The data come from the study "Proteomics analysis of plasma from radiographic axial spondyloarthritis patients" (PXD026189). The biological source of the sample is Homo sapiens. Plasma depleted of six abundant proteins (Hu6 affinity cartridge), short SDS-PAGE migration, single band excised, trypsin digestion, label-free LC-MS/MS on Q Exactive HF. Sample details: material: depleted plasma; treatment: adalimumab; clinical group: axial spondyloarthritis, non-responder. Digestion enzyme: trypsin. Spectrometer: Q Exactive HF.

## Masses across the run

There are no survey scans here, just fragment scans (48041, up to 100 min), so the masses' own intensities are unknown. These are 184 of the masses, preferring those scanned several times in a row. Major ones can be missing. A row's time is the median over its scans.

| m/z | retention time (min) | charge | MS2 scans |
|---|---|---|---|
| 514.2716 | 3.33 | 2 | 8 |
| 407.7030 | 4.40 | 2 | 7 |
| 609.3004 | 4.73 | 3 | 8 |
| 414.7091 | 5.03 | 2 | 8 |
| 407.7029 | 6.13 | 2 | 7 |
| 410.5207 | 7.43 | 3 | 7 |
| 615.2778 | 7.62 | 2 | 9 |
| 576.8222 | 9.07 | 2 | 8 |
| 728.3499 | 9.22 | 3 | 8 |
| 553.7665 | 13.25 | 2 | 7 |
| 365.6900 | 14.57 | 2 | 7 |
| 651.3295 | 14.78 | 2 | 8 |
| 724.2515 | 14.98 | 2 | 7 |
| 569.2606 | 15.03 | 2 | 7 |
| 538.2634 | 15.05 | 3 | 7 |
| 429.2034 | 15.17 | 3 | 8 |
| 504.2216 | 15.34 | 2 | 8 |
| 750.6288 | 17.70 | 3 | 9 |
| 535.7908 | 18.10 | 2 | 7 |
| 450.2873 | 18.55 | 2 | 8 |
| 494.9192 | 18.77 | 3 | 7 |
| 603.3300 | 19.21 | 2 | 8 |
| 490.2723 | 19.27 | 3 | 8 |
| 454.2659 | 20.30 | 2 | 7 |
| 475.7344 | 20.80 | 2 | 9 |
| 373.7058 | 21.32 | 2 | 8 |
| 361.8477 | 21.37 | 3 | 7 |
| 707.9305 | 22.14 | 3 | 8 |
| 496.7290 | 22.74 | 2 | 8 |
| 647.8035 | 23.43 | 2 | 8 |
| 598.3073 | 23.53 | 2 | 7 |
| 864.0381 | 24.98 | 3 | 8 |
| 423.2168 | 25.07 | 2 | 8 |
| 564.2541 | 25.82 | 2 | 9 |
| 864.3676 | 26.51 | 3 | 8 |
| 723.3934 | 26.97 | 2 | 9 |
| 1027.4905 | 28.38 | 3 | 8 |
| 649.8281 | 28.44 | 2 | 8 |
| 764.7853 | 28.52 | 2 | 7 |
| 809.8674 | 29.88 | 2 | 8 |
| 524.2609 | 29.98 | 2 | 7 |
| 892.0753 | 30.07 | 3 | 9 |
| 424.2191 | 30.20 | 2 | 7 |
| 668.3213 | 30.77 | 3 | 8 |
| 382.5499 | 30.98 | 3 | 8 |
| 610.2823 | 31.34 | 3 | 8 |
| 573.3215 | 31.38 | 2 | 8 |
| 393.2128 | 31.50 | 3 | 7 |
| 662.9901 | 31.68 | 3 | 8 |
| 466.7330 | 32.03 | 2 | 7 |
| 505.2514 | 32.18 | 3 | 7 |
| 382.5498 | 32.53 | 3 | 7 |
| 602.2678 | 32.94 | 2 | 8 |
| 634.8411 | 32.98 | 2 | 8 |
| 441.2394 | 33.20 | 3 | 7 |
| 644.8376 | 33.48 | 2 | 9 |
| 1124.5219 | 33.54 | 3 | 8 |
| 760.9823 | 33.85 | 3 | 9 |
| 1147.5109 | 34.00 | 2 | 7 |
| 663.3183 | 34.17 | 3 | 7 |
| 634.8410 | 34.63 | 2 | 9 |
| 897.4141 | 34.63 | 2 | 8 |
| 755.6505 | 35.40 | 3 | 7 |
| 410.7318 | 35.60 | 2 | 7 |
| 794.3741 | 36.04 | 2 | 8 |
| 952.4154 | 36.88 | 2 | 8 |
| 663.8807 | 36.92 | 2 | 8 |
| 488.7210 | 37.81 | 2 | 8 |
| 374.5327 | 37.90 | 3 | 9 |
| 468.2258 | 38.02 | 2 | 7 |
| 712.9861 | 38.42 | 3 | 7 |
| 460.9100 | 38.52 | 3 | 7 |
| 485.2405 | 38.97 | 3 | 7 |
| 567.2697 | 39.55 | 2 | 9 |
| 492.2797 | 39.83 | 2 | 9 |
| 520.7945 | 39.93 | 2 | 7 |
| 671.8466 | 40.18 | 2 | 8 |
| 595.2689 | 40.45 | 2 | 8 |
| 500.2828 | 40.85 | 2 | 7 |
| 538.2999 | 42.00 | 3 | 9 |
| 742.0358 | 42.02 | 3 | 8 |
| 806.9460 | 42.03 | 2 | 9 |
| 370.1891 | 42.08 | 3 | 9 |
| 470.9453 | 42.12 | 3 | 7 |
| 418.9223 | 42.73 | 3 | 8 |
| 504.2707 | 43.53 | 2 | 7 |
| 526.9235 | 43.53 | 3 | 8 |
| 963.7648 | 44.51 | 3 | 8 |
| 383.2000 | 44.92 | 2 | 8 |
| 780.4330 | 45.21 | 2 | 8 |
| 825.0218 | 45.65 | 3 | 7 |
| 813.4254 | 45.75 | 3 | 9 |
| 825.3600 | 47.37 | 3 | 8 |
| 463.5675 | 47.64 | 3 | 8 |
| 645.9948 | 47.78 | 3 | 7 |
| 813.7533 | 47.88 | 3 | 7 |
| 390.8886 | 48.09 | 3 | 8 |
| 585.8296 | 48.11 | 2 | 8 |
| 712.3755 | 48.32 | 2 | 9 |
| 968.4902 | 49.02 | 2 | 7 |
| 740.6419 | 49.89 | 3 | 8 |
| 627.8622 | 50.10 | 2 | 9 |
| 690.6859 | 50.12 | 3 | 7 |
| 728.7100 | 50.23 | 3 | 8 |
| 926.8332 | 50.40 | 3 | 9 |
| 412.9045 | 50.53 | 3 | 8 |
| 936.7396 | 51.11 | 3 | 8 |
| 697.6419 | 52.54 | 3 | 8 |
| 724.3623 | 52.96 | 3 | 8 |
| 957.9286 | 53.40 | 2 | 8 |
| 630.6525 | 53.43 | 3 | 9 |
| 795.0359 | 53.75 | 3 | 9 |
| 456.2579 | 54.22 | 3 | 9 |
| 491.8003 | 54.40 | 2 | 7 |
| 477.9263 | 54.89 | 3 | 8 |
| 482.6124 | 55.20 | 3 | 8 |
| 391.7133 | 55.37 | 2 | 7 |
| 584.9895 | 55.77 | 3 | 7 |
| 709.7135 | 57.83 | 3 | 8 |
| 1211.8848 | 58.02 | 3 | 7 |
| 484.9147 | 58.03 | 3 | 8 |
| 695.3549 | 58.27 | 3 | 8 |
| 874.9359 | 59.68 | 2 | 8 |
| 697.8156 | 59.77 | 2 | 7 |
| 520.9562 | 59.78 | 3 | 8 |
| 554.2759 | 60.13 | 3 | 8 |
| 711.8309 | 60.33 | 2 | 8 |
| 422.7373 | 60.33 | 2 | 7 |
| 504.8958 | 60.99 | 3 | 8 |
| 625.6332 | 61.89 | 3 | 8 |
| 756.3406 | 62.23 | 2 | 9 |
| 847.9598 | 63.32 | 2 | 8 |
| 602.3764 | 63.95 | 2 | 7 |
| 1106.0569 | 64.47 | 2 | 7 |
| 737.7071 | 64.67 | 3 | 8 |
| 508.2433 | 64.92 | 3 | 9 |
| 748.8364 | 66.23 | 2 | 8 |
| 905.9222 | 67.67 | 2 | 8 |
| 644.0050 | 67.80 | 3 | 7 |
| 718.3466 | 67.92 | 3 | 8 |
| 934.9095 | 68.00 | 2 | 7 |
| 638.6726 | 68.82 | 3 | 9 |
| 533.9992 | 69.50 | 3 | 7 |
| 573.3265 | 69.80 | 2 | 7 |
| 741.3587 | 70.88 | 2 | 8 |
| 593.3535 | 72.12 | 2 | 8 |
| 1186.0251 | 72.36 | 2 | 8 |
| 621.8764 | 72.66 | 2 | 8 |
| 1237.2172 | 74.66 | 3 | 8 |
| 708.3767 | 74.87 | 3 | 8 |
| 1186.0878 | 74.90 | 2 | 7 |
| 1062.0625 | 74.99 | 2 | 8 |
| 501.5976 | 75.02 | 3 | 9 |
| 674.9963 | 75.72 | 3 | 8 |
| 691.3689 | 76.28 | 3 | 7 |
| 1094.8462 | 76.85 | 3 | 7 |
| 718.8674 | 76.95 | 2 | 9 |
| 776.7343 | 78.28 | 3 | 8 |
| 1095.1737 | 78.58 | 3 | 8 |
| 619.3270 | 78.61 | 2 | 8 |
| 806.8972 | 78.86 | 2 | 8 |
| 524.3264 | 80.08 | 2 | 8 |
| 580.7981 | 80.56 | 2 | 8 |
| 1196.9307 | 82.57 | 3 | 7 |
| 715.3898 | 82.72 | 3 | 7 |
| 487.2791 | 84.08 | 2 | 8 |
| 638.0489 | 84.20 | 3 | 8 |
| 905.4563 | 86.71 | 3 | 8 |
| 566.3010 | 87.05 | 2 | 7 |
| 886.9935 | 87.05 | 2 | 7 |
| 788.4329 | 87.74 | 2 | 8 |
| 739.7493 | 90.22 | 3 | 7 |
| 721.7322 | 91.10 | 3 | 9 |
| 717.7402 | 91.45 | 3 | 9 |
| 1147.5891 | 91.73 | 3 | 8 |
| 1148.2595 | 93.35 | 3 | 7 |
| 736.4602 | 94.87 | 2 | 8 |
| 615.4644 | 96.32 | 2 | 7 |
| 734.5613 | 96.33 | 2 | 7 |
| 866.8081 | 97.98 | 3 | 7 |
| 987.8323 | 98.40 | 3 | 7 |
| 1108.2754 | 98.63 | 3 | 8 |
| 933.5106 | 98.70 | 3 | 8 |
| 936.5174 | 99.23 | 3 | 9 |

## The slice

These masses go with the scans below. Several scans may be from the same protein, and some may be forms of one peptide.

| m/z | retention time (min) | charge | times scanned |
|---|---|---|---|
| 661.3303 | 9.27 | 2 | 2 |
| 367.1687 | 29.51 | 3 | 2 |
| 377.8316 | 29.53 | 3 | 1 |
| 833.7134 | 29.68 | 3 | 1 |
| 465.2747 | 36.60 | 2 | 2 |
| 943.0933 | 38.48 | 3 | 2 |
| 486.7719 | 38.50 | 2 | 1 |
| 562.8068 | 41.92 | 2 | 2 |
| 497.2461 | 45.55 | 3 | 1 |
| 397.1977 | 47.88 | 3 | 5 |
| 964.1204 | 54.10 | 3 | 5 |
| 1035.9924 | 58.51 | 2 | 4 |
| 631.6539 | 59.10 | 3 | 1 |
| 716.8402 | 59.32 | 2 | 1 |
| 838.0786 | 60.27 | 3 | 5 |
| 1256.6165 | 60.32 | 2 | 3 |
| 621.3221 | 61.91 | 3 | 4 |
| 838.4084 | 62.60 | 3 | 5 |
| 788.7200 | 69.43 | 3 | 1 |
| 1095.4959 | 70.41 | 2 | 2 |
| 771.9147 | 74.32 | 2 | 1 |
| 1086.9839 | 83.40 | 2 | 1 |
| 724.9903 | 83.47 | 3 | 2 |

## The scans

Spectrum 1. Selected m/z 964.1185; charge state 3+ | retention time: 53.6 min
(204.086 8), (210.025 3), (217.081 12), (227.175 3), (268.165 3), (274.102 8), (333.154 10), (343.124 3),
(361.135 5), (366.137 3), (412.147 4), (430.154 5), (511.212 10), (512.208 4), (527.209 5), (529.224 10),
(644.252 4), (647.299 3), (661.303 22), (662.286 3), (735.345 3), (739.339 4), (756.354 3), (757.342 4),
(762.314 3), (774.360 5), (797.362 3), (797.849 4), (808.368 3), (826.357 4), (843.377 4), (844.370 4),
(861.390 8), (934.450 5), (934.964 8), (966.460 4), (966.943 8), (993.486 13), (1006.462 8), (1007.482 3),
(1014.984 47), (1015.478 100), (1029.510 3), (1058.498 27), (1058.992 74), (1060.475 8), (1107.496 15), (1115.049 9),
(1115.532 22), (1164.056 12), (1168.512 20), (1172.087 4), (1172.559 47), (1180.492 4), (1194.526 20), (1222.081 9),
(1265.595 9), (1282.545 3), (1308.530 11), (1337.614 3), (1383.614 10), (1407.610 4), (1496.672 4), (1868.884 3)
Peaks accounted for:
993.49	y8
797.36	y13++
966.94	y16++
1015.48	y17++
1058.99	y18++
1115.53	y19++
1172.56	y20++
1222.08	y21++
1265.60	y22++
1337.61	y24++
217.08	b2
274.10	b3
361.14	b4
774.36	b8
861.39	b9
1006.46	y17-H2O++
1164.06	y20-NH3++
343.12	b4-H2O
430.15	b5-H2O
529.22	b6-H2O
644.25	b7-NH3
756.35	b8-H2O
757.34	b8-NH3
843.38	b9-H2O
844.37	b9-NH3
Candidates:
* SEGSSVNLSPPLEQ[Deamidated]C[Carbamidomethyl]VPDRGQ[Deamidated]QYQGR [outside chance, 20%]
* SEGSSVNLSPPLEQ[Deamidated]C[Carbamidomethyl]VPDRGQQYQ[Deamidated]GR [outside chance, 20%]
* SEGSSVNLSPPLEQ[Deamidated]C[Carbamidomethyl]VPDRGQQ[Deamidated]YQGR [outside chance, 20%]
* SEGSSVNLSPPLEQC[Carbamidomethyl]VPDRGQ[Deamidated]QYQ[Deamidated]GR [outside chance, 10%]
The fragments leave the site open.

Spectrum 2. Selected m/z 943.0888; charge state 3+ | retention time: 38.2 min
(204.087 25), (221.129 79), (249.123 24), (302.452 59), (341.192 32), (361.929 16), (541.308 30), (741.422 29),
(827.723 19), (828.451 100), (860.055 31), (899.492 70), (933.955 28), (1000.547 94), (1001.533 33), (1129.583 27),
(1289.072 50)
Peaks accounted for:
341.19	y3
541.31	y5
741.42	y7
828.45	y8
899.49	y9
1000.55	y10
1129.58	y11
249.12	b2
221.13	a2
Candidates:
* FTPTETN[Deamidated]KAEQC[Carbamidomethyl]C[Carbamidomethyl]EETASSISLHGK with an M+1 precursor [favoured, 65%]
* FTPTETNKAEQ[Deamidated]C[Carbamidomethyl]C[Carbamidomethyl]EETASSISLHGK with an M+1 precursor [outside chance, 15%]

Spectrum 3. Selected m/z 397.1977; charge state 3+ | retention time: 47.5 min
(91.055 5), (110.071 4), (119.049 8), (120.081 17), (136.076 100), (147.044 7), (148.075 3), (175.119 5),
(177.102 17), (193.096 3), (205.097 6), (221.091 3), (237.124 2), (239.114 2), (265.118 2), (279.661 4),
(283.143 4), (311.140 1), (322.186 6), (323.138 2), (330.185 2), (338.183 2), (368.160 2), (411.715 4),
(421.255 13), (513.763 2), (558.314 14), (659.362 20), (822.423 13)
Peaks accounted for:
175.12	y1
322.19	y2
421.26	y3
558.31	y4
279.66	y4++
659.36	y5
330.19	y5++
822.42	y6
411.72	y6++
513.76	y8++
221.09	b2
368.16	b3
193.10	a2
177.10	internal-GF-CO
205.10	internal-GF
237.12	internal-YT-CO
239.11	internal-TH
265.12	internal-YT
283.14	internal-FY-CO
311.14	internal-FY
338.18	internal-THV
110.07	immonium H
120.08	immonium F
136.08	immonium Y
Candidates:
* YGFYTHVFR [secure, 99%]

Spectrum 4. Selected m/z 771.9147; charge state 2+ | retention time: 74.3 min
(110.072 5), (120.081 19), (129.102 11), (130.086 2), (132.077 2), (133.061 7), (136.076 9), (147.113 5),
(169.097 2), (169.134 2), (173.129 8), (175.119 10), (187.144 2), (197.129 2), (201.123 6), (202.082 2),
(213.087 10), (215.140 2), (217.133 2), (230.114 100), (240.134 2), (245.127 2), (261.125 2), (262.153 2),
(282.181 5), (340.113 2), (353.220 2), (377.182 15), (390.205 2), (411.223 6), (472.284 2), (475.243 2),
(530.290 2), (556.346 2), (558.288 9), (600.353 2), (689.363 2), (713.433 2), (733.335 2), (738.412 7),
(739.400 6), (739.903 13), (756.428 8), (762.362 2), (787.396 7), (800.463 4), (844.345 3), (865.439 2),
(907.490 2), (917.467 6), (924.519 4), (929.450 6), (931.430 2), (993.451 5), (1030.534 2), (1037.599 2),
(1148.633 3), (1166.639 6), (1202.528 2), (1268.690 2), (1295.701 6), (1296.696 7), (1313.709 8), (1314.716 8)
Peaks accounted for:
133.06	y1
230.11	y2
377.18	y3
787.40	y7
756.43	b7
924.52	b9
1037.60	b10
1166.64	b11
1313.71	b12
213.09	y2-NH3
240.13	b2-NH3
353.22	b3-NH3
738.41	b7-H2O
739.40	b7-NH3
907.49	b9-NH3
1148.63	b11-H2O
1295.70	b12-H2O
1296.70	b12-NH3
169.10	internal-PA
173.13	internal-IS-CO
201.12	internal-IS
217.13	internal-FP-CO
245.13	internal-FP
282.18	internal-LPA
390.21	internal-LEF
411.22	internal-PALE
120.08	immonium F
1314.72	b12 isotope
Candidates:
* QKISEGLPALEFPN [probable, 90%]

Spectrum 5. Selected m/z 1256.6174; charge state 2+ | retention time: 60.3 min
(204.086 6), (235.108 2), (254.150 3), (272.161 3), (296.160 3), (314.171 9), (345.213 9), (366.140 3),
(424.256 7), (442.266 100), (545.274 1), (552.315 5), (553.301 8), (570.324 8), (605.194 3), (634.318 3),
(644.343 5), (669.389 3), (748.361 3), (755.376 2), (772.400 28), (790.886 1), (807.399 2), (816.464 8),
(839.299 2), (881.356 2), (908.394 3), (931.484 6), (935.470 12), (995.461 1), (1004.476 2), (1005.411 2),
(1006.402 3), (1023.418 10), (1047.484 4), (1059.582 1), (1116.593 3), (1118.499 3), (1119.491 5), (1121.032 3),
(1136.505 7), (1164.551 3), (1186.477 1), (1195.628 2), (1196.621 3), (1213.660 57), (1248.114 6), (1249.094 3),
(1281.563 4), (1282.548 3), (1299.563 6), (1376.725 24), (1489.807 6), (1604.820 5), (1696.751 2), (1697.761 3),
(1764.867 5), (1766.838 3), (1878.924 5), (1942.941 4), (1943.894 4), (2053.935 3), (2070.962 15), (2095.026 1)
Peaks accounted for:
345.21	y3
442.27	y4
570.32	y5
669.39	y6
816.46	y7
931.48	y8
1059.58	y9
1116.59	y10
1213.66	y11
1376.73	y12
1489.81	y13
1604.82	y14
1764.87	y15
1878.92	y16
1121.03	y19++
1164.55	y20++
272.16	b3
634.32	b6
748.36	b7
908.39	b8
1023.42	b9
1136.51	b10
1299.56	b11
1696.75	b15
2070.96	b18
424.26	y4-H2O
552.32	y5-H2O
553.30	y5-NH3
1195.63	y11-H2O
1196.62	y11-NH3
995.46	y17-NH3++
254.15	b3-H2O
1005.41	b9-H2O
1006.40	b9-NH3
1118.50	b10-H2O
1119.49	b10-NH3
1281.56	b11-H2O
1282.55	b11-NH3
2053.94	b18-NH3
1248.11	parent-NH3++
235.11	internal-SF
296.16	internal-PPT
545.27	internal-PGKDF
644.34	internal-PGKDFV
1697.76	b15 isotope
Candidates:
* IASFSQNC[Carbamidomethyl]DIYPGKDFVQPPTK [secure, 99%]

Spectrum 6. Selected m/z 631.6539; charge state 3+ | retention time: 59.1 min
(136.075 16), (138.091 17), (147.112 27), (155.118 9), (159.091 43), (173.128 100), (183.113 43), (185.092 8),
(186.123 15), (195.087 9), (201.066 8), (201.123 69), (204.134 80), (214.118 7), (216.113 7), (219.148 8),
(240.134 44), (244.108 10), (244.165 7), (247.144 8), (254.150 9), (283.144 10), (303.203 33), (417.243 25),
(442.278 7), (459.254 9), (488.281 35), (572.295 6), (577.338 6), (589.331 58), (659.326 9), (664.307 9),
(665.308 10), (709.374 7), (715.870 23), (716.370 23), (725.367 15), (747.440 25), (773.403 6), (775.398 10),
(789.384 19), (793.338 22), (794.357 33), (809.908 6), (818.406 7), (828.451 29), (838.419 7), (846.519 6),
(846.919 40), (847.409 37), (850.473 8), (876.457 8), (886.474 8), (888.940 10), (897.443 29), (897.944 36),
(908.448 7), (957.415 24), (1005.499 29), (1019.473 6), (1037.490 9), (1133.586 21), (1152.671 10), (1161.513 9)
Peaks accounted for:
147.11	y1
204.13	y2
303.20	y3
417.24	y4
488.28	y5
589.33	y6
876.46	y8
1005.50	y9
1133.59	y10
709.37	y13++
818.41	y14++
846.92	y15++
897.44	y16++
201.12	b2
186.12	y2-H2O
183.11	b2-H2O
240.13	b3-H2O
173.13	a2
214.12	internal-NV
159.09	immonium W
897.94	y16++ isotope
Candidates:
* VTGW[Dioxidation]GNLKETWTANVGK [favoured, 65%]
* VTGWGNLKETW[Dioxidation]TANVGK [outside chance, 15%]
The fragments leave the site open.

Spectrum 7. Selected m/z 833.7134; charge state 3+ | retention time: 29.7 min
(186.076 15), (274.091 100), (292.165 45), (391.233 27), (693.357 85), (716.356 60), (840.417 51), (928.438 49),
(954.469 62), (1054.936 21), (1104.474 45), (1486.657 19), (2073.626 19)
Peaks accounted for:
693.36	y6
840.42	y7
954.47	y8
1486.66	y13
1054.94	y18++
1104.47	y19++
292.17	b2
391.23	b3
Candidates:
* YKVDYESQSTDTQNFSSESKR [probable, 90%]

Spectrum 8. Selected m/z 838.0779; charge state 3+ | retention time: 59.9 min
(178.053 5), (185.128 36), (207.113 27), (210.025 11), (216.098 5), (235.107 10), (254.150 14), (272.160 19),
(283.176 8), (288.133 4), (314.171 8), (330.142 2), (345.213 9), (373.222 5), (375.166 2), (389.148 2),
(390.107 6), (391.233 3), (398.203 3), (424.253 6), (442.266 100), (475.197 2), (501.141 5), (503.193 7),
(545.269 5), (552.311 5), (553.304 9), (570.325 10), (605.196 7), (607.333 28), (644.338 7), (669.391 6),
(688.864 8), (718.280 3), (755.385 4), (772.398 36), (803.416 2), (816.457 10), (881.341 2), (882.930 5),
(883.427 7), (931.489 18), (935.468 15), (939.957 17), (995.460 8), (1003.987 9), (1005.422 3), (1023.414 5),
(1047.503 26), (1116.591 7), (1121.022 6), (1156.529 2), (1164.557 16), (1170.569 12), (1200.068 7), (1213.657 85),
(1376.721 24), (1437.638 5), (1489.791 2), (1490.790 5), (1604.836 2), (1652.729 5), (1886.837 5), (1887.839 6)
The same neutral mass as scan 5, in a different charge state and at about the same time. Shared peaks include scan 5's y8, y10, y11, y12, y13, y14, y19++ and y20++.
Peaks accounted for:
345.21	y3
442.27	y4
570.33	y5
669.39	y6
816.46	y7
931.49	y8
1116.59	y10
1213.66	y11
607.33	y11++
1376.72	y12
688.86	y12++
1489.79	y13
1604.84	y14
882.93	y15++
939.96	y16++
1003.99	y17++
1047.50	y18++
1121.02	y19++
1164.56	y20++
1200.07	y21++
185.13	b2
272.16	b3
1023.41	b9
424.25	y4-H2O
552.31	y5-H2O
553.30	y5-NH3
995.46	y17-NH3++
254.15	b3-H2O
207.11	internal-SF-CO
216.10	internal-SQ
235.11	internal-SF
283.18	internal-PGK
330.14	internal-SQN
389.15	internal-C[Carbamidomethyl]DI
390.11	internal-NC[Carbamidomethyl]D
398.20	internal-PGKD
503.19	internal-NC[Carbamidomethyl]DI
545.27	internal-PGKDF
644.34	internal-PGKDFV
883.43	y15++ isotope
Candidates:
* IASFSQNC[Carbamidomethyl]DIYPGKDFVQPPTK [secure, 99%]

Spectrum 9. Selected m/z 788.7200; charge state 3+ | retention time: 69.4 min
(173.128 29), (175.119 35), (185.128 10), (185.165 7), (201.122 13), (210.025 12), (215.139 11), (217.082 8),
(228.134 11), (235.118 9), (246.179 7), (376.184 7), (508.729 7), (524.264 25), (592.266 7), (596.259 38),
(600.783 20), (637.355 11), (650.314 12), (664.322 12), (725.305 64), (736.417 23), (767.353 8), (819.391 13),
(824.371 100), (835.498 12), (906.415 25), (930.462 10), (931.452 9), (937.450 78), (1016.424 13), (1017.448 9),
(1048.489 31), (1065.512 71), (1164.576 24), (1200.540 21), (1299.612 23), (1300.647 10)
Peaks accounted for:
175.12	y1
596.26	y4
725.31	y5
824.37	y6
937.45	y7
1065.51	y8
1164.58	y9
185.13	b2
1200.54	b11
600.78	b11++
1299.61	b12
650.31	b12++
1048.49	y8-NH3
592.27	b11-NH3++
173.13	internal-LS-CO
201.12	internal-LS
228.13	internal-VQ
Candidates:
* ALSKHQDFN[Deamidated]SAVQLVENFC[Carbamidomethyl]R [favoured, 70%]
* ALSKHQ[Deamidated]DFNSAVQLVENFC[Carbamidomethyl]R [outside chance, 15%]

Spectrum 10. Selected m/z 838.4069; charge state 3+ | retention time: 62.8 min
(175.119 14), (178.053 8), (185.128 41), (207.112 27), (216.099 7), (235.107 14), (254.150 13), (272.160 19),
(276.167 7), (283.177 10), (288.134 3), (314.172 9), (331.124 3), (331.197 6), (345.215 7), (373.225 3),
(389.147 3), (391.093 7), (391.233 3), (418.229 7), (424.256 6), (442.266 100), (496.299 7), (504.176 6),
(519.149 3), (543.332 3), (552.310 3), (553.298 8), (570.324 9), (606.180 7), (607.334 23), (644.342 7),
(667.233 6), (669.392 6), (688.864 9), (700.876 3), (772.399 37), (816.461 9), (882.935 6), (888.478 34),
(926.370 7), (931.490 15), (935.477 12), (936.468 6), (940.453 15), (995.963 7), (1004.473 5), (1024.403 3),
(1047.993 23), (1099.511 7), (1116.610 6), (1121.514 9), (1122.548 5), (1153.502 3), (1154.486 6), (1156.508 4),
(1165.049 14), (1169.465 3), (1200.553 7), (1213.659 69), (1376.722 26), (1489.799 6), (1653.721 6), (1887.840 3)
Against scan 5, this peptide measures about 0.98 Da heavier. The peaks in common include scan 5's y5, y6, y7, y8, y10, y11, y12 and y13. Shifted by that mass, divided by the ion's charge: scan 5's b9 to 1024.40, y20++ to 1165.05.
Peaks accounted for:
345.22	y3
442.27	y4
570.32	y5
669.39	y6
816.46	y7
931.49	y8
1116.61	y10
1213.66	y11
607.33	y11++
1376.72	y12
688.86	y12++
1489.80	y13
882.94	y15++
940.45	y16++
1004.47	y17++
1047.99	y18++
1165.05	y20++
1200.55	y21++
185.13	b2
272.16	b3
1024.40	b9
424.26	y4-H2O
552.31	y5-H2O
553.30	y5-NH3
995.96	y17-NH3++
254.15	b3-H2O
207.11	internal-SF-CO
216.10	internal-SQ
235.11	internal-SF
283.18	internal-PGK
331.12	internal-SQN[Deamidated]
389.15	internal-C[Carbamidomethyl]DI
391.09	internal-N[Deamidated]C[Carbamidomethyl]D
504.18	internal-N[Deamidated]C[Carbamidomethyl]DI
519.15	internal-QN[Deamidated]C[Carbamidomethyl]D
644.34	internal-PGKDFV
Candidates:
* IASFSQN[Deamidated]C[Carbamidomethyl]DIYPGKDFVQPPTK [probable, 90%]
* IASFSQ[Deamidated]NC[Carbamidomethyl]DIYPGKDFVQPPTK [outside chance, 5%]
The fragments leave the site open.

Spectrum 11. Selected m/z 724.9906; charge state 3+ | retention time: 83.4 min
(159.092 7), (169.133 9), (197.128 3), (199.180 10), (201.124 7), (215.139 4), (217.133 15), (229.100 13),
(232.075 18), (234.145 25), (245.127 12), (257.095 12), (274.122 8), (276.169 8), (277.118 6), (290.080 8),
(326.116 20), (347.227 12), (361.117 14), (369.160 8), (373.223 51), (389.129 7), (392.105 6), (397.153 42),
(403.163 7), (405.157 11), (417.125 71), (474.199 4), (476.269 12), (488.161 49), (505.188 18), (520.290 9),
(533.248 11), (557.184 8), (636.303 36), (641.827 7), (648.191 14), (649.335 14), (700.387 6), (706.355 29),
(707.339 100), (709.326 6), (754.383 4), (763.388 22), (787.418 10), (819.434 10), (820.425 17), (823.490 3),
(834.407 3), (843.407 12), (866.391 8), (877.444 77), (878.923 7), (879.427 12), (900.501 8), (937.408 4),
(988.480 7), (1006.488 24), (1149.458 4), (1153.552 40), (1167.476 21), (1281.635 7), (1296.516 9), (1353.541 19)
Peaks accounted for:
234.15	y2
347.23	y3
476.27	y4
636.30	y5
707.34	y6
820.43	y7
877.44	y8
1006.49	y9
1153.55	y10
1281.64	y11
763.39	y13++
843.41	y14++
878.92	y15++
257.10	b2
417.13	b3
488.16	b4
648.19	b5
1167.48	b9
1296.52	b10
1353.54	b11
988.48	y9-H2O
706.36	y12-NH3++
754.38	y13-H2O++
834.41	y14-H2O++
1149.46	b9-H2O
229.10	a2
389.13	a3
201.12	internal-IS
217.13	internal-PF-CO
232.08	internal-C[Carbamidomethyl]A
245.13	internal-PF
274.12	internal-LC[Carbamidomethyl]
276.17	internal-FK
277.12	internal-FE
290.08	internal-C[Carbamidomethyl]E
361.12	internal-AC[Carbamidomethyl]E
373.22	internal-PFK
392.11	internal-C[Carbamidomethyl]AC[Carbamidomethyl]
403.16	internal-C[Carbamidomethyl]EI
405.16	internal-C[Carbamidomethyl]PF
474.20	internal-IAC[Carbamidomethyl]E
505.19	internal-LC[Carbamidomethyl]AC[Carbamidomethyl]
520.29	internal-PFKF
649.34	internal-PFKFE
879.43	y15++ isotope
Candidates:
* C[Pyro-carbamidomethyl]LC[Carbamidomethyl]AC[Carbamidomethyl]PFKFEGIAC[Carbamidomethyl]EISK [favoured, 75%]

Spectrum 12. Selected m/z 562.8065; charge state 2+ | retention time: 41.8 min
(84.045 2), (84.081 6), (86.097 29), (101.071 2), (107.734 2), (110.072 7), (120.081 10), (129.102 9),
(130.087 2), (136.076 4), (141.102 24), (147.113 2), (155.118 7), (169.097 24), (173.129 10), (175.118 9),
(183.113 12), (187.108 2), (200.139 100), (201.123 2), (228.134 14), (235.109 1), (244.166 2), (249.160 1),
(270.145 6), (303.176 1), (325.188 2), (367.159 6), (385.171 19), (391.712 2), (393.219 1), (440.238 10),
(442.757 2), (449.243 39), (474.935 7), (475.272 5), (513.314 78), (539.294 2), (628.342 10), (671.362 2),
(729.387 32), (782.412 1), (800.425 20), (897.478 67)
Peaks accounted for:
175.12	y1
303.18	y2
513.31	y4
628.34	y5
729.39	y6
800.43	y7
897.48	y8
449.24	y8++
228.13	b2
325.19	b3
782.41	y7-H2O
391.71	y7-H2O++
440.24	y8-H2O++
200.14	a2
141.10	internal-PA-CO
169.10	internal-PA
270.15	internal-PAT
385.17	internal-PATD
84.05	immonium Q-NH3
86.10	immonium L/I
101.07	immonium Q
Candidates:
* NLPATDPLQR [secure, 99%]

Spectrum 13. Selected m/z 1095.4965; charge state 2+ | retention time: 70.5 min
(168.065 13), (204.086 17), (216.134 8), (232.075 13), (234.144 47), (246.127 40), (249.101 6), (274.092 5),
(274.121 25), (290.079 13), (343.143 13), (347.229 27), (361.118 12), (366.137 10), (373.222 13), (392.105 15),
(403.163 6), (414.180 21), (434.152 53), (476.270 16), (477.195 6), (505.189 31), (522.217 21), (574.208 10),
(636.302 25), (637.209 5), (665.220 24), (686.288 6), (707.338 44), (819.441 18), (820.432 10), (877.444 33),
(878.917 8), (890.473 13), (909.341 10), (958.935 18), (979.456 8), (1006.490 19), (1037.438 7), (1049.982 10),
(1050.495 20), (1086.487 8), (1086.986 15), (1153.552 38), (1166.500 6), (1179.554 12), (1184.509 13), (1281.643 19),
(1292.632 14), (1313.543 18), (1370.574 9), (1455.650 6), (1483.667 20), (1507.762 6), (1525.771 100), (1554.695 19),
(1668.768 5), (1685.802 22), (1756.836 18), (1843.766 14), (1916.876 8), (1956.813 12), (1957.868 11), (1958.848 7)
Peaks accounted for:
234.14	y2
347.23	y3
476.27	y4
636.30	y5
707.34	y6
820.43	y7
877.44	y8
1006.49	y9
1153.55	y10
1281.64	y11
1525.77	y13
1685.80	y14
1756.84	y15
878.92	y15++
1916.88	y16
958.94	y16++
274.12	b2
434.15	b3
505.19	b4
665.22	b5
909.34	b7
1037.44	b8
1184.51	b9
1313.54	b10
1370.57	b11
1483.67	b12
1554.70	b13
1843.77	b15
216.13	y2-H2O
1507.76	y13-H2O
1668.77	y14-NH3
1166.50	b9-H2O
246.13	a2
477.20	a4
1455.65	a12
1086.49	parent-H2O++
1086.99	parent-NH3++
232.08	internal-C[Carbamidomethyl]A
290.08	internal-C[Carbamidomethyl]E
361.12	internal-AC[Carbamidomethyl]E
373.22	internal-PFK
392.11	internal-C[Carbamidomethyl]AC[Carbamidomethyl]
403.16	internal-C[Carbamidomethyl]EI
Candidates:
* C[Carbamidomethyl]LC[Carbamidomethyl]AC[Carbamidomethyl]PFKFEGIAC[Carbamidomethyl]EISK [secure, 99%]

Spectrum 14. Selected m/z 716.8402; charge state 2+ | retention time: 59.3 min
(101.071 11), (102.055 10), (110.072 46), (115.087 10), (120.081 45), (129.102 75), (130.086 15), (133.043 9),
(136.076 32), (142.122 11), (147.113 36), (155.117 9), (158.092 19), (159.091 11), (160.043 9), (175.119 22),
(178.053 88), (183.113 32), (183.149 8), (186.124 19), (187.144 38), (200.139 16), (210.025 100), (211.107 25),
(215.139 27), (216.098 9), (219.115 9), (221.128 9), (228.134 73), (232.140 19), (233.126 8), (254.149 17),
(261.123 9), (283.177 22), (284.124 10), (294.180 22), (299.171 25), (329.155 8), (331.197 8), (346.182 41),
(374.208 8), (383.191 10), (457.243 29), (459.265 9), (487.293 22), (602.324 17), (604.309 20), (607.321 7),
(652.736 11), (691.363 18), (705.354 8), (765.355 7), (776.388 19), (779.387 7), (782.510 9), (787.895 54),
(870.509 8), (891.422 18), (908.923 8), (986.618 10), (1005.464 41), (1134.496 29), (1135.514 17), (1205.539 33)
Peaks accounted for:
147.11	y1
294.18	y2
457.24	y3
604.31	y4
705.35	y5
776.39	y6
891.42	y7
1005.46	y8
1134.50	y9
1205.54	y10
228.13	b2
299.17	b3
129.10	y1-H2O
130.09	y1-NH3
211.11	b2-NH3
200.14	a2
102.06	immonium E
120.08	immonium F
136.08	immonium Y
Candidates:
* LNAENN[Deamidated]ATFYFK [secure, 98%]

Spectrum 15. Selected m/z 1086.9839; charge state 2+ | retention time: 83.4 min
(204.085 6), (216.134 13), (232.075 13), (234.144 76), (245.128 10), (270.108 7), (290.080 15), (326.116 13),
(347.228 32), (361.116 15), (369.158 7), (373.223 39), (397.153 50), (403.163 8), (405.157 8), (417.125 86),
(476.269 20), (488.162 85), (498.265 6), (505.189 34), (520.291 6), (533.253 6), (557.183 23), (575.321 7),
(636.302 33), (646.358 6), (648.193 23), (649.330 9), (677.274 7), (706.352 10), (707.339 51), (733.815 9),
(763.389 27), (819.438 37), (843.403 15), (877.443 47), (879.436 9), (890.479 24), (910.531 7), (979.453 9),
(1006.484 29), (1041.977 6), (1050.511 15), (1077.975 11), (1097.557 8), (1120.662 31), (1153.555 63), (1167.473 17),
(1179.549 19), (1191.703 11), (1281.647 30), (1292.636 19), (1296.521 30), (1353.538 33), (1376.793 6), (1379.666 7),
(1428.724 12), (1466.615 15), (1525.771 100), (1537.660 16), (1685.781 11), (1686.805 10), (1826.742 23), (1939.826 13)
Relative to scan 13, the neutral mass is about 17.03 Da lighter. The peaks in common include that scan's y4, y5, y6, y8, y9, y10, y11 and y13. Shifted by that mass: scan 13's b3 to 417.13, b4 to 488.16, b5 to 648.19, b9 to 1167.47, b10 to 1296.52.
Peaks accounted for:
234.14	y2
347.23	y3
476.27	y4
636.30	y5
707.34	y6
877.44	y8
1006.48	y9
1153.56	y10
1281.65	y11
1428.72	y12
1525.77	y13
763.39	y13++
843.40	y14++
417.13	b3
488.16	b4
648.19	b5
1167.47	b9
1296.52	b10
1353.54	b11
677.27	b11++
1466.62	b12
733.82	b12++
1537.66	b13
1826.74	b15
1939.83	b16
216.13	y2-H2O
706.35	y12-NH3++
1077.98	parent-H2O++
232.08	internal-C[Carbamidomethyl]A
245.13	internal-PF
290.08	internal-C[Carbamidomethyl]E
361.12	internal-AC[Carbamidomethyl]E
373.22	internal-PFK
403.16	internal-C[Carbamidomethyl]EI
405.16	internal-C[Carbamidomethyl]PF
505.19	internal-LC[Carbamidomethyl]AC[Carbamidomethyl]
520.29	internal-PFKF
533.25	internal-C[Carbamidomethyl]PFK
649.33	internal-PFKFE
Candidates:
* C[Pyro-carbamidomethyl]LC[Carbamidomethyl]AC[Carbamidomethyl]PFKFEGIAC[Carbamidomethyl]EISK [favoured, 75%]

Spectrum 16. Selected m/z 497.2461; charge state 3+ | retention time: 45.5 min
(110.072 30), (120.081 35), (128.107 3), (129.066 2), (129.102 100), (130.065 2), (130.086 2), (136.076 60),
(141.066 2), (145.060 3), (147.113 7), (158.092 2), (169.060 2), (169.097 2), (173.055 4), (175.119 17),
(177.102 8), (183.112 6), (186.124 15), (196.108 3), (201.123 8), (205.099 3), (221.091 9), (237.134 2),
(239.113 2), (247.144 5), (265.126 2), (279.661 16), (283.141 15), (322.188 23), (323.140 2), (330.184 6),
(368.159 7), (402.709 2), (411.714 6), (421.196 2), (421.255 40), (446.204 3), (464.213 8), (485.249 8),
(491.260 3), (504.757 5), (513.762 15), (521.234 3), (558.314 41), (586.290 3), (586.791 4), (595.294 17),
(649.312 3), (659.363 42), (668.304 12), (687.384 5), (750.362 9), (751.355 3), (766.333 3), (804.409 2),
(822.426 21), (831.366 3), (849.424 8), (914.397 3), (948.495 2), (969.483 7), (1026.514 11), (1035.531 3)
Compared with scan 3, this peptide measures about 300.15 Da heavier. Shared peaks include that scan's y3, y4, y4++, y5, y5++, y6, y6++ and y8++. Moved by the same mass: scan 3's b2 to 521.23 (b5 here), b3 to 668.30 (b6 here).
Peaks accounted for:
175.12	y1
322.19	y2
421.26	y3
558.31	y4
279.66	y4++
659.36	y5
330.18	y5++
822.43	y6
411.71	y6++
969.48	y7
485.25	y7++
1026.51	y8
513.76	y8++
595.29	y9++
173.06	b2
464.21	b4
521.23	b5
668.30	b6
831.37	b7
158.09	y1-NH3
804.41	y6-H2O
402.71	y6-H2O++
504.76	y8-H2O++
586.29	y9-H2O++
283.14	b3-H2O
446.20	b4-H2O
914.40	b8-H2O
145.06	a2
177.10	internal-GF-CO
186.12	internal-GK
205.10	internal-GF
221.09	internal-YG
237.13	internal-HV
239.11	internal-TH
247.14	internal-VF
368.16	internal-YGF
110.07	immonium H
120.08	immonium F
136.08	immonium Y
Candidates:
* DGKYGFYTHVFR [secure, 99%]

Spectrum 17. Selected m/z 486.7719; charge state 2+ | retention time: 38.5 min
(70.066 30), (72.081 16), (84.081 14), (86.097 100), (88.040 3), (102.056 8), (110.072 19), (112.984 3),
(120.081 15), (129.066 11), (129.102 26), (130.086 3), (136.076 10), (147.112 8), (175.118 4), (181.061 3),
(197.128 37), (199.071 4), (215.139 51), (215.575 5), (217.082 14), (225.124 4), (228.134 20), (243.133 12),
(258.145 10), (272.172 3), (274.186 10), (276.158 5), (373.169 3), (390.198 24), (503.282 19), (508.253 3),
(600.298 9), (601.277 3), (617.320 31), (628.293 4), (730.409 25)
Peaks accounted for:
147.11	y1
276.16	y2
390.20	y3
503.28	y4
617.32	y5
730.41	y6
243.13	b2
129.10	y1-H2O
130.09	y1-NH3
258.15	y2-H2O
373.17	y3-NH3
600.30	y5-NH3
225.12	b2-H2O
102.06	a1
215.14	a2
228.13	internal-LN
84.08	immonium K-NH3
86.10	immonium L/I
Candidates:
* EILNINQ[Deamidated]K [secure, 98%]

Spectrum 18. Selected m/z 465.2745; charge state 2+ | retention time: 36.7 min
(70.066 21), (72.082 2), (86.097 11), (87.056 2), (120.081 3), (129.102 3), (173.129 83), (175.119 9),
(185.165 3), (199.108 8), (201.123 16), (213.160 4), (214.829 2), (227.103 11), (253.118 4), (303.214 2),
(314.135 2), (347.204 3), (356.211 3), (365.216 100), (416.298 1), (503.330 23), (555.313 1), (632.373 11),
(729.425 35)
Peaks accounted for: -
Candidates: no peptide assigned

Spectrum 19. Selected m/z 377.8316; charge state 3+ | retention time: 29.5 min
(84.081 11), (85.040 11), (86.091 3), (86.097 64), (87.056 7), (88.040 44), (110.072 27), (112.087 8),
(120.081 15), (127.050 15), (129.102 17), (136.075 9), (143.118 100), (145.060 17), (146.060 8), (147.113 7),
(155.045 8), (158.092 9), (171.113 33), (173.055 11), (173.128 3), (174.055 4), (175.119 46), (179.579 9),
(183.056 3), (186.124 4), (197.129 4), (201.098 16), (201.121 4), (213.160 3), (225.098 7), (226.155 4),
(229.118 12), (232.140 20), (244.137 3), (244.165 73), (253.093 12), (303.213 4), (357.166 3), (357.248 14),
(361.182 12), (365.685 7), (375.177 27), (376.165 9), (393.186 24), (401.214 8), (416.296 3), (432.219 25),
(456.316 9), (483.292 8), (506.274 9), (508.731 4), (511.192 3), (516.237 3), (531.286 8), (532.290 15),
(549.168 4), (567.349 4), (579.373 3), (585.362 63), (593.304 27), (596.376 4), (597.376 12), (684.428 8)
Peaks accounted for:
175.12	y1
393.19	y2
506.27	y3
593.30	y4
365.69	y5++
508.73	y8++
173.06	b2
158.09	y1-NH3
375.18	y2-H2O
376.17	y2-NH3
155.05	b2-H2O
88.04	a1
145.06	a2
86.10	immonium L/I
87.06	immonium N
110.07	immonium H
112.09	immonium R-NH3
Candidates:
* DGNDHSLW[Dioxidation]R [probable, 90%]

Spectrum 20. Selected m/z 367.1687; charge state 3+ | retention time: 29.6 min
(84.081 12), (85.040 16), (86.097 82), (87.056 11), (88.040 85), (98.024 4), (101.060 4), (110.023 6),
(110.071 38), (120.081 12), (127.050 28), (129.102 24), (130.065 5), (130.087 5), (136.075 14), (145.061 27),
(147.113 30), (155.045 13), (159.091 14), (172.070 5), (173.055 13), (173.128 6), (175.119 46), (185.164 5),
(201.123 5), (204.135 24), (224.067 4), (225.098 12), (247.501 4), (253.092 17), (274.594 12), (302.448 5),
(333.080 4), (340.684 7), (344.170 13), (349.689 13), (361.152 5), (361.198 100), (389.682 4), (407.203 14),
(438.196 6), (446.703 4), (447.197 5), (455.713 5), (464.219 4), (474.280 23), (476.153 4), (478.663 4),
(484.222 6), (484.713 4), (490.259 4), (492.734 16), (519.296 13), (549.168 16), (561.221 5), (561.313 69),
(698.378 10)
Relative to scan 19, this peptide measures about 31.99 Da lighter. Recurring here: scan 19's b2 and y1. Shifted by that mass, divided by the ion's charge: scan 19's y2 to 361.20, y3 to 474.28, y4 to 561.31, y5++ to 349.69, y8++ to 492.73.
Peaks accounted for:
175.12	y1
361.20	y2
474.28	y3
561.31	y4
698.38	y5
349.69	y5++
407.20	y6++
492.73	y8++
173.06	b2
344.17	y2-NH3
340.68	y5-H2O++
455.71	y7-NH3++
484.22	y8-NH3++
155.05	b2-H2O
361.15	b7-H2O++
88.04	a1
145.06	a2
172.07	internal-GN
173.13	internal-SL-CO
201.12	internal-SL
225.10	internal-HS
253.09	internal-DH
86.10	immonium L/I
87.06	immonium N
110.07	immonium H
159.09	immonium W
Candidates:
* DGNDHSLWR [secure, 99%]

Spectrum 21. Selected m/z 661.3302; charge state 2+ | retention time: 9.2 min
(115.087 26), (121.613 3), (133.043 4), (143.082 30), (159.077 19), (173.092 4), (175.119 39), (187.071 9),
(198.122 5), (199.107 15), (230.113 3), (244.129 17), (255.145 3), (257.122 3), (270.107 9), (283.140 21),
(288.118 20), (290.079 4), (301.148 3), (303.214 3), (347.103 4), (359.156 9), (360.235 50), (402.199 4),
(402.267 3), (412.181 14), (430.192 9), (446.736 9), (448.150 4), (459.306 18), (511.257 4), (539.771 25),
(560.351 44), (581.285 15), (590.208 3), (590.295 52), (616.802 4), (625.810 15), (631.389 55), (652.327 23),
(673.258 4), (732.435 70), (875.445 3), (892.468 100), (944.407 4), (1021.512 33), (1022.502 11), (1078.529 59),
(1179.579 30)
Peaks accounted for:
175.12	y1
303.21	y2
360.24	y3
459.31	y4
560.35	y5
631.39	y6
732.44	y7
892.47	y8
446.74	y8++
1021.51	y9
511.26	y9++
1078.53	y10
539.77	y10++
1179.58	y11
590.30	y11++
625.81	y12++
143.08	b2
244.13	b3
301.15	b4
430.19	b5
875.45	y8-NH3
581.29	y11-H2O++
616.80	y12-H2O++
283.14	b4-H2O
412.18	b5-H2O
673.26	b7-H2O
944.41	b10-H2O
115.09	a2
402.20	a5
652.33	parent-H2O++
159.08	internal-TG
173.09	internal-AT
187.07	internal-GE
230.11	internal-ATG
270.11	internal-TGE-H2O
288.12	internal-TGE
290.08	internal-EC[Carbamidomethyl]
347.10	internal-GEC[Carbamidomethyl]
359.16	internal-ATGE
448.15	internal-TGEC[Carbamidomethyl]
133.04	immonium C(cam)
Candidates:
* AATGEC[Carbamidomethyl]TATVGKR [secure, 99%]

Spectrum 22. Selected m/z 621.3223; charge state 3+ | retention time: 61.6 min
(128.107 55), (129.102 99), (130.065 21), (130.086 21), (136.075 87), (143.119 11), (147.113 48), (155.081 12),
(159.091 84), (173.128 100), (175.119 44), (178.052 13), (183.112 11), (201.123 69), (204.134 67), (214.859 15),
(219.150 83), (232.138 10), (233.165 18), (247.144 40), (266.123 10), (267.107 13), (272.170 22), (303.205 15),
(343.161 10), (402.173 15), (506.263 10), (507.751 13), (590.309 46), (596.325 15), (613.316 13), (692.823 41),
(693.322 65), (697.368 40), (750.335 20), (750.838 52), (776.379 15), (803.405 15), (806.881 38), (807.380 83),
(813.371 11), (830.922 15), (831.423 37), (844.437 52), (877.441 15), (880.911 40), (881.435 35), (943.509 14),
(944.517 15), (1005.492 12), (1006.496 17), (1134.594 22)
Peaks accounted for:
147.11	y1
204.13	y2
303.21	y3
590.31	y6
776.38	y7
877.44	y8
1006.50	y9
1134.59	y10
831.42	y15++
201.12	b2
129.10	y1-H2O
130.09	y1-NH3
183.11	b2-H2O
173.13	a2
343.16	internal-AN[Deamidated]VG
159.09	immonium W
Candidates:
* VTGWGNLKETWTAN[Deamidated]VGK [probable, 95%]

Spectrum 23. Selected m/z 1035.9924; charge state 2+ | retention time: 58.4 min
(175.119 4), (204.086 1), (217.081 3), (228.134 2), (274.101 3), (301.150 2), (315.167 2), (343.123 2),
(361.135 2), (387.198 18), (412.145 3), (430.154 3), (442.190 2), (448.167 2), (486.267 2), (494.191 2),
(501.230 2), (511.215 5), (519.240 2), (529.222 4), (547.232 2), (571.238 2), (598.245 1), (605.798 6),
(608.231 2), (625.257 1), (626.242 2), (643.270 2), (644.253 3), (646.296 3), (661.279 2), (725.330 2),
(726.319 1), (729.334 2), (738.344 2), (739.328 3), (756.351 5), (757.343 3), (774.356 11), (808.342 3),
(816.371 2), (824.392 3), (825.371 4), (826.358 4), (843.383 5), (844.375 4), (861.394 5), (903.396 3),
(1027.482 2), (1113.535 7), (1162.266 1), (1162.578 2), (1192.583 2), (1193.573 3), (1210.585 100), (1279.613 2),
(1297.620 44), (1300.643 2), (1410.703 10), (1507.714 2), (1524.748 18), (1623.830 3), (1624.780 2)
Peaks accounted for:
175.12	y1
387.20	y3
486.27	y4
646.30	y5
903.40	y7
1113.54	y9
1210.59	y10
605.80	y10++
1410.70	y12
1524.75	y13
217.08	b2
274.10	b3
361.14	b4
448.17	b5
547.23	b6
661.28	b7
774.36	b8
861.39	b9
1297.62	b13
1192.58	y10-H2O
1507.71	y13-NH3
343.12	b4-H2O
430.15	b5-H2O
529.22	b6-H2O
643.27	b7-H2O
644.25	b7-NH3
756.35	b8-H2O
757.34	b8-NH3
843.38	b9-H2O
844.38	b9-NH3
1279.61	b13-H2O
519.24	a6
1027.48	parent-NH3++
228.13	internal-NL
301.15	internal-SVN
315.17	internal-NLS
725.33	internal-PPLEQC[Carbamidomethyl]
Candidates:
* SEGSSVNLSPPLEQC[Carbamidomethyl]VPDR [secure, 99%]

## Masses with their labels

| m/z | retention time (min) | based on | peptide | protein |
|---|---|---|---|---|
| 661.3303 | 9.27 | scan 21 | AATGEC[Carbamidomethyl]TATVGKR | KNG1 |
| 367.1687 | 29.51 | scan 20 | DGNDHSLWR | C2 |
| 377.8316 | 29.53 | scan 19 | DGNDHSLW[Dioxidation]R | C2 |
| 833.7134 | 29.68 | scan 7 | YKVDYESQSTDTQNFSSESKR | IGFBP3 |
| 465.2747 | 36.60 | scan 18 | unknown | - |
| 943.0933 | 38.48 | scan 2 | FTPTETN[Deamidated]KAEQC[Carbamidomethyl]C[Carbamidomethyl]EETASSISLHGK with an M+1 precursor (uncertain) | C9 |
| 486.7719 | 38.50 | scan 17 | EILNINQ[Deamidated]K | C2 |
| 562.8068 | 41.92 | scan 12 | NLPATDPLQR | ECM1 |
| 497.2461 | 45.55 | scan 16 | DGKYGFYTHVFR | F2 |
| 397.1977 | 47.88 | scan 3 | YGFYTHVFR | F2 |
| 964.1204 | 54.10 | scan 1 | SEGSSVNLSPPLEQ[Deamidated]C[Carbamidomethyl]VPDRGQ[Deamidated]QYQGR (only a guess) | F2, if the peptide is right |
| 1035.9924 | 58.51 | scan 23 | SEGSSVNLSPPLEQC[Carbamidomethyl]VPDR | F2 |
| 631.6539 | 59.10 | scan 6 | VTGW[Dioxidation]GNLKETWTANVGK (uncertain) | F2, if the peptide is right |
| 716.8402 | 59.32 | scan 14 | LNAENN[Deamidated]ATFYFK | KNG1 |
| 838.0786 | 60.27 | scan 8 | IASFSQNC[Carbamidomethyl]DIYPGKDFVQPPTK | KNG1 |
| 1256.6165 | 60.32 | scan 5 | IASFSQNC[Carbamidomethyl]DIYPGKDFVQPPTK | KNG1 |
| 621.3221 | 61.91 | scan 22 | VTGWGNLKETWTAN[Deamidated]VGK | F2 |
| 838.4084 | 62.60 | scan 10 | IASFSQN[Deamidated]C[Carbamidomethyl]DIYPGKDFVQPPTK (site uncertain) | KNG1 |
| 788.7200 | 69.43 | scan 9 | ALSKHQDFN[Deamidated]SAVQLVENFC[Carbamidomethyl]R (uncertain) | F2 |
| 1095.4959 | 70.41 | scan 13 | C[Carbamidomethyl]LC[Carbamidomethyl]AC[Carbamidomethyl]PFKFEGIAC[Carbamidomethyl]EISK | C9 |
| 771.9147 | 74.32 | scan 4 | QKISEGLPALEFPN | C9 |
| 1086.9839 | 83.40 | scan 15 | C[Pyro-carbamidomethyl]LC[Carbamidomethyl]AC[Carbamidomethyl]PFKFEGIAC[Carbamidomethyl]EISK (uncertain) | C9, if the peptide is right |
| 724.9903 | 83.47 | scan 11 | C[Pyro-carbamidomethyl]LC[Carbamidomethyl]AC[Carbamidomethyl]PFKFEGIAC[Carbamidomethyl]EISK (uncertain) | C9, if the peptide is right |

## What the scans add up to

- Scans 2, 4 and 13: 3 peptides of Complement component C9 (C9, P02748). These scans cover residues 243-267 and 526-557 of its 559 residues. Scans 11 and 15 may belong here too.
- Scans 3, 9, 16, 22 and 23: 5 peptides of Prothrombin (F2, P00734). These scans cover residues 199-217, 244-263, 501-517 and 597-608 of its 622 residues. Scans 1 and 6 may belong here too.
- Scans 5, 8, 10, 14 and 21: 3 peptides of Kininogen-1 (KNG1, P01042). These scans cover residues 102-114, 241-262 and 289-300 of its 644 residues.
- Scans 17, 19 and 20: 2 peptides of Complement C2 (C2, P06681). These scans cover residues 394-401 and 511-519 of its 752 residues.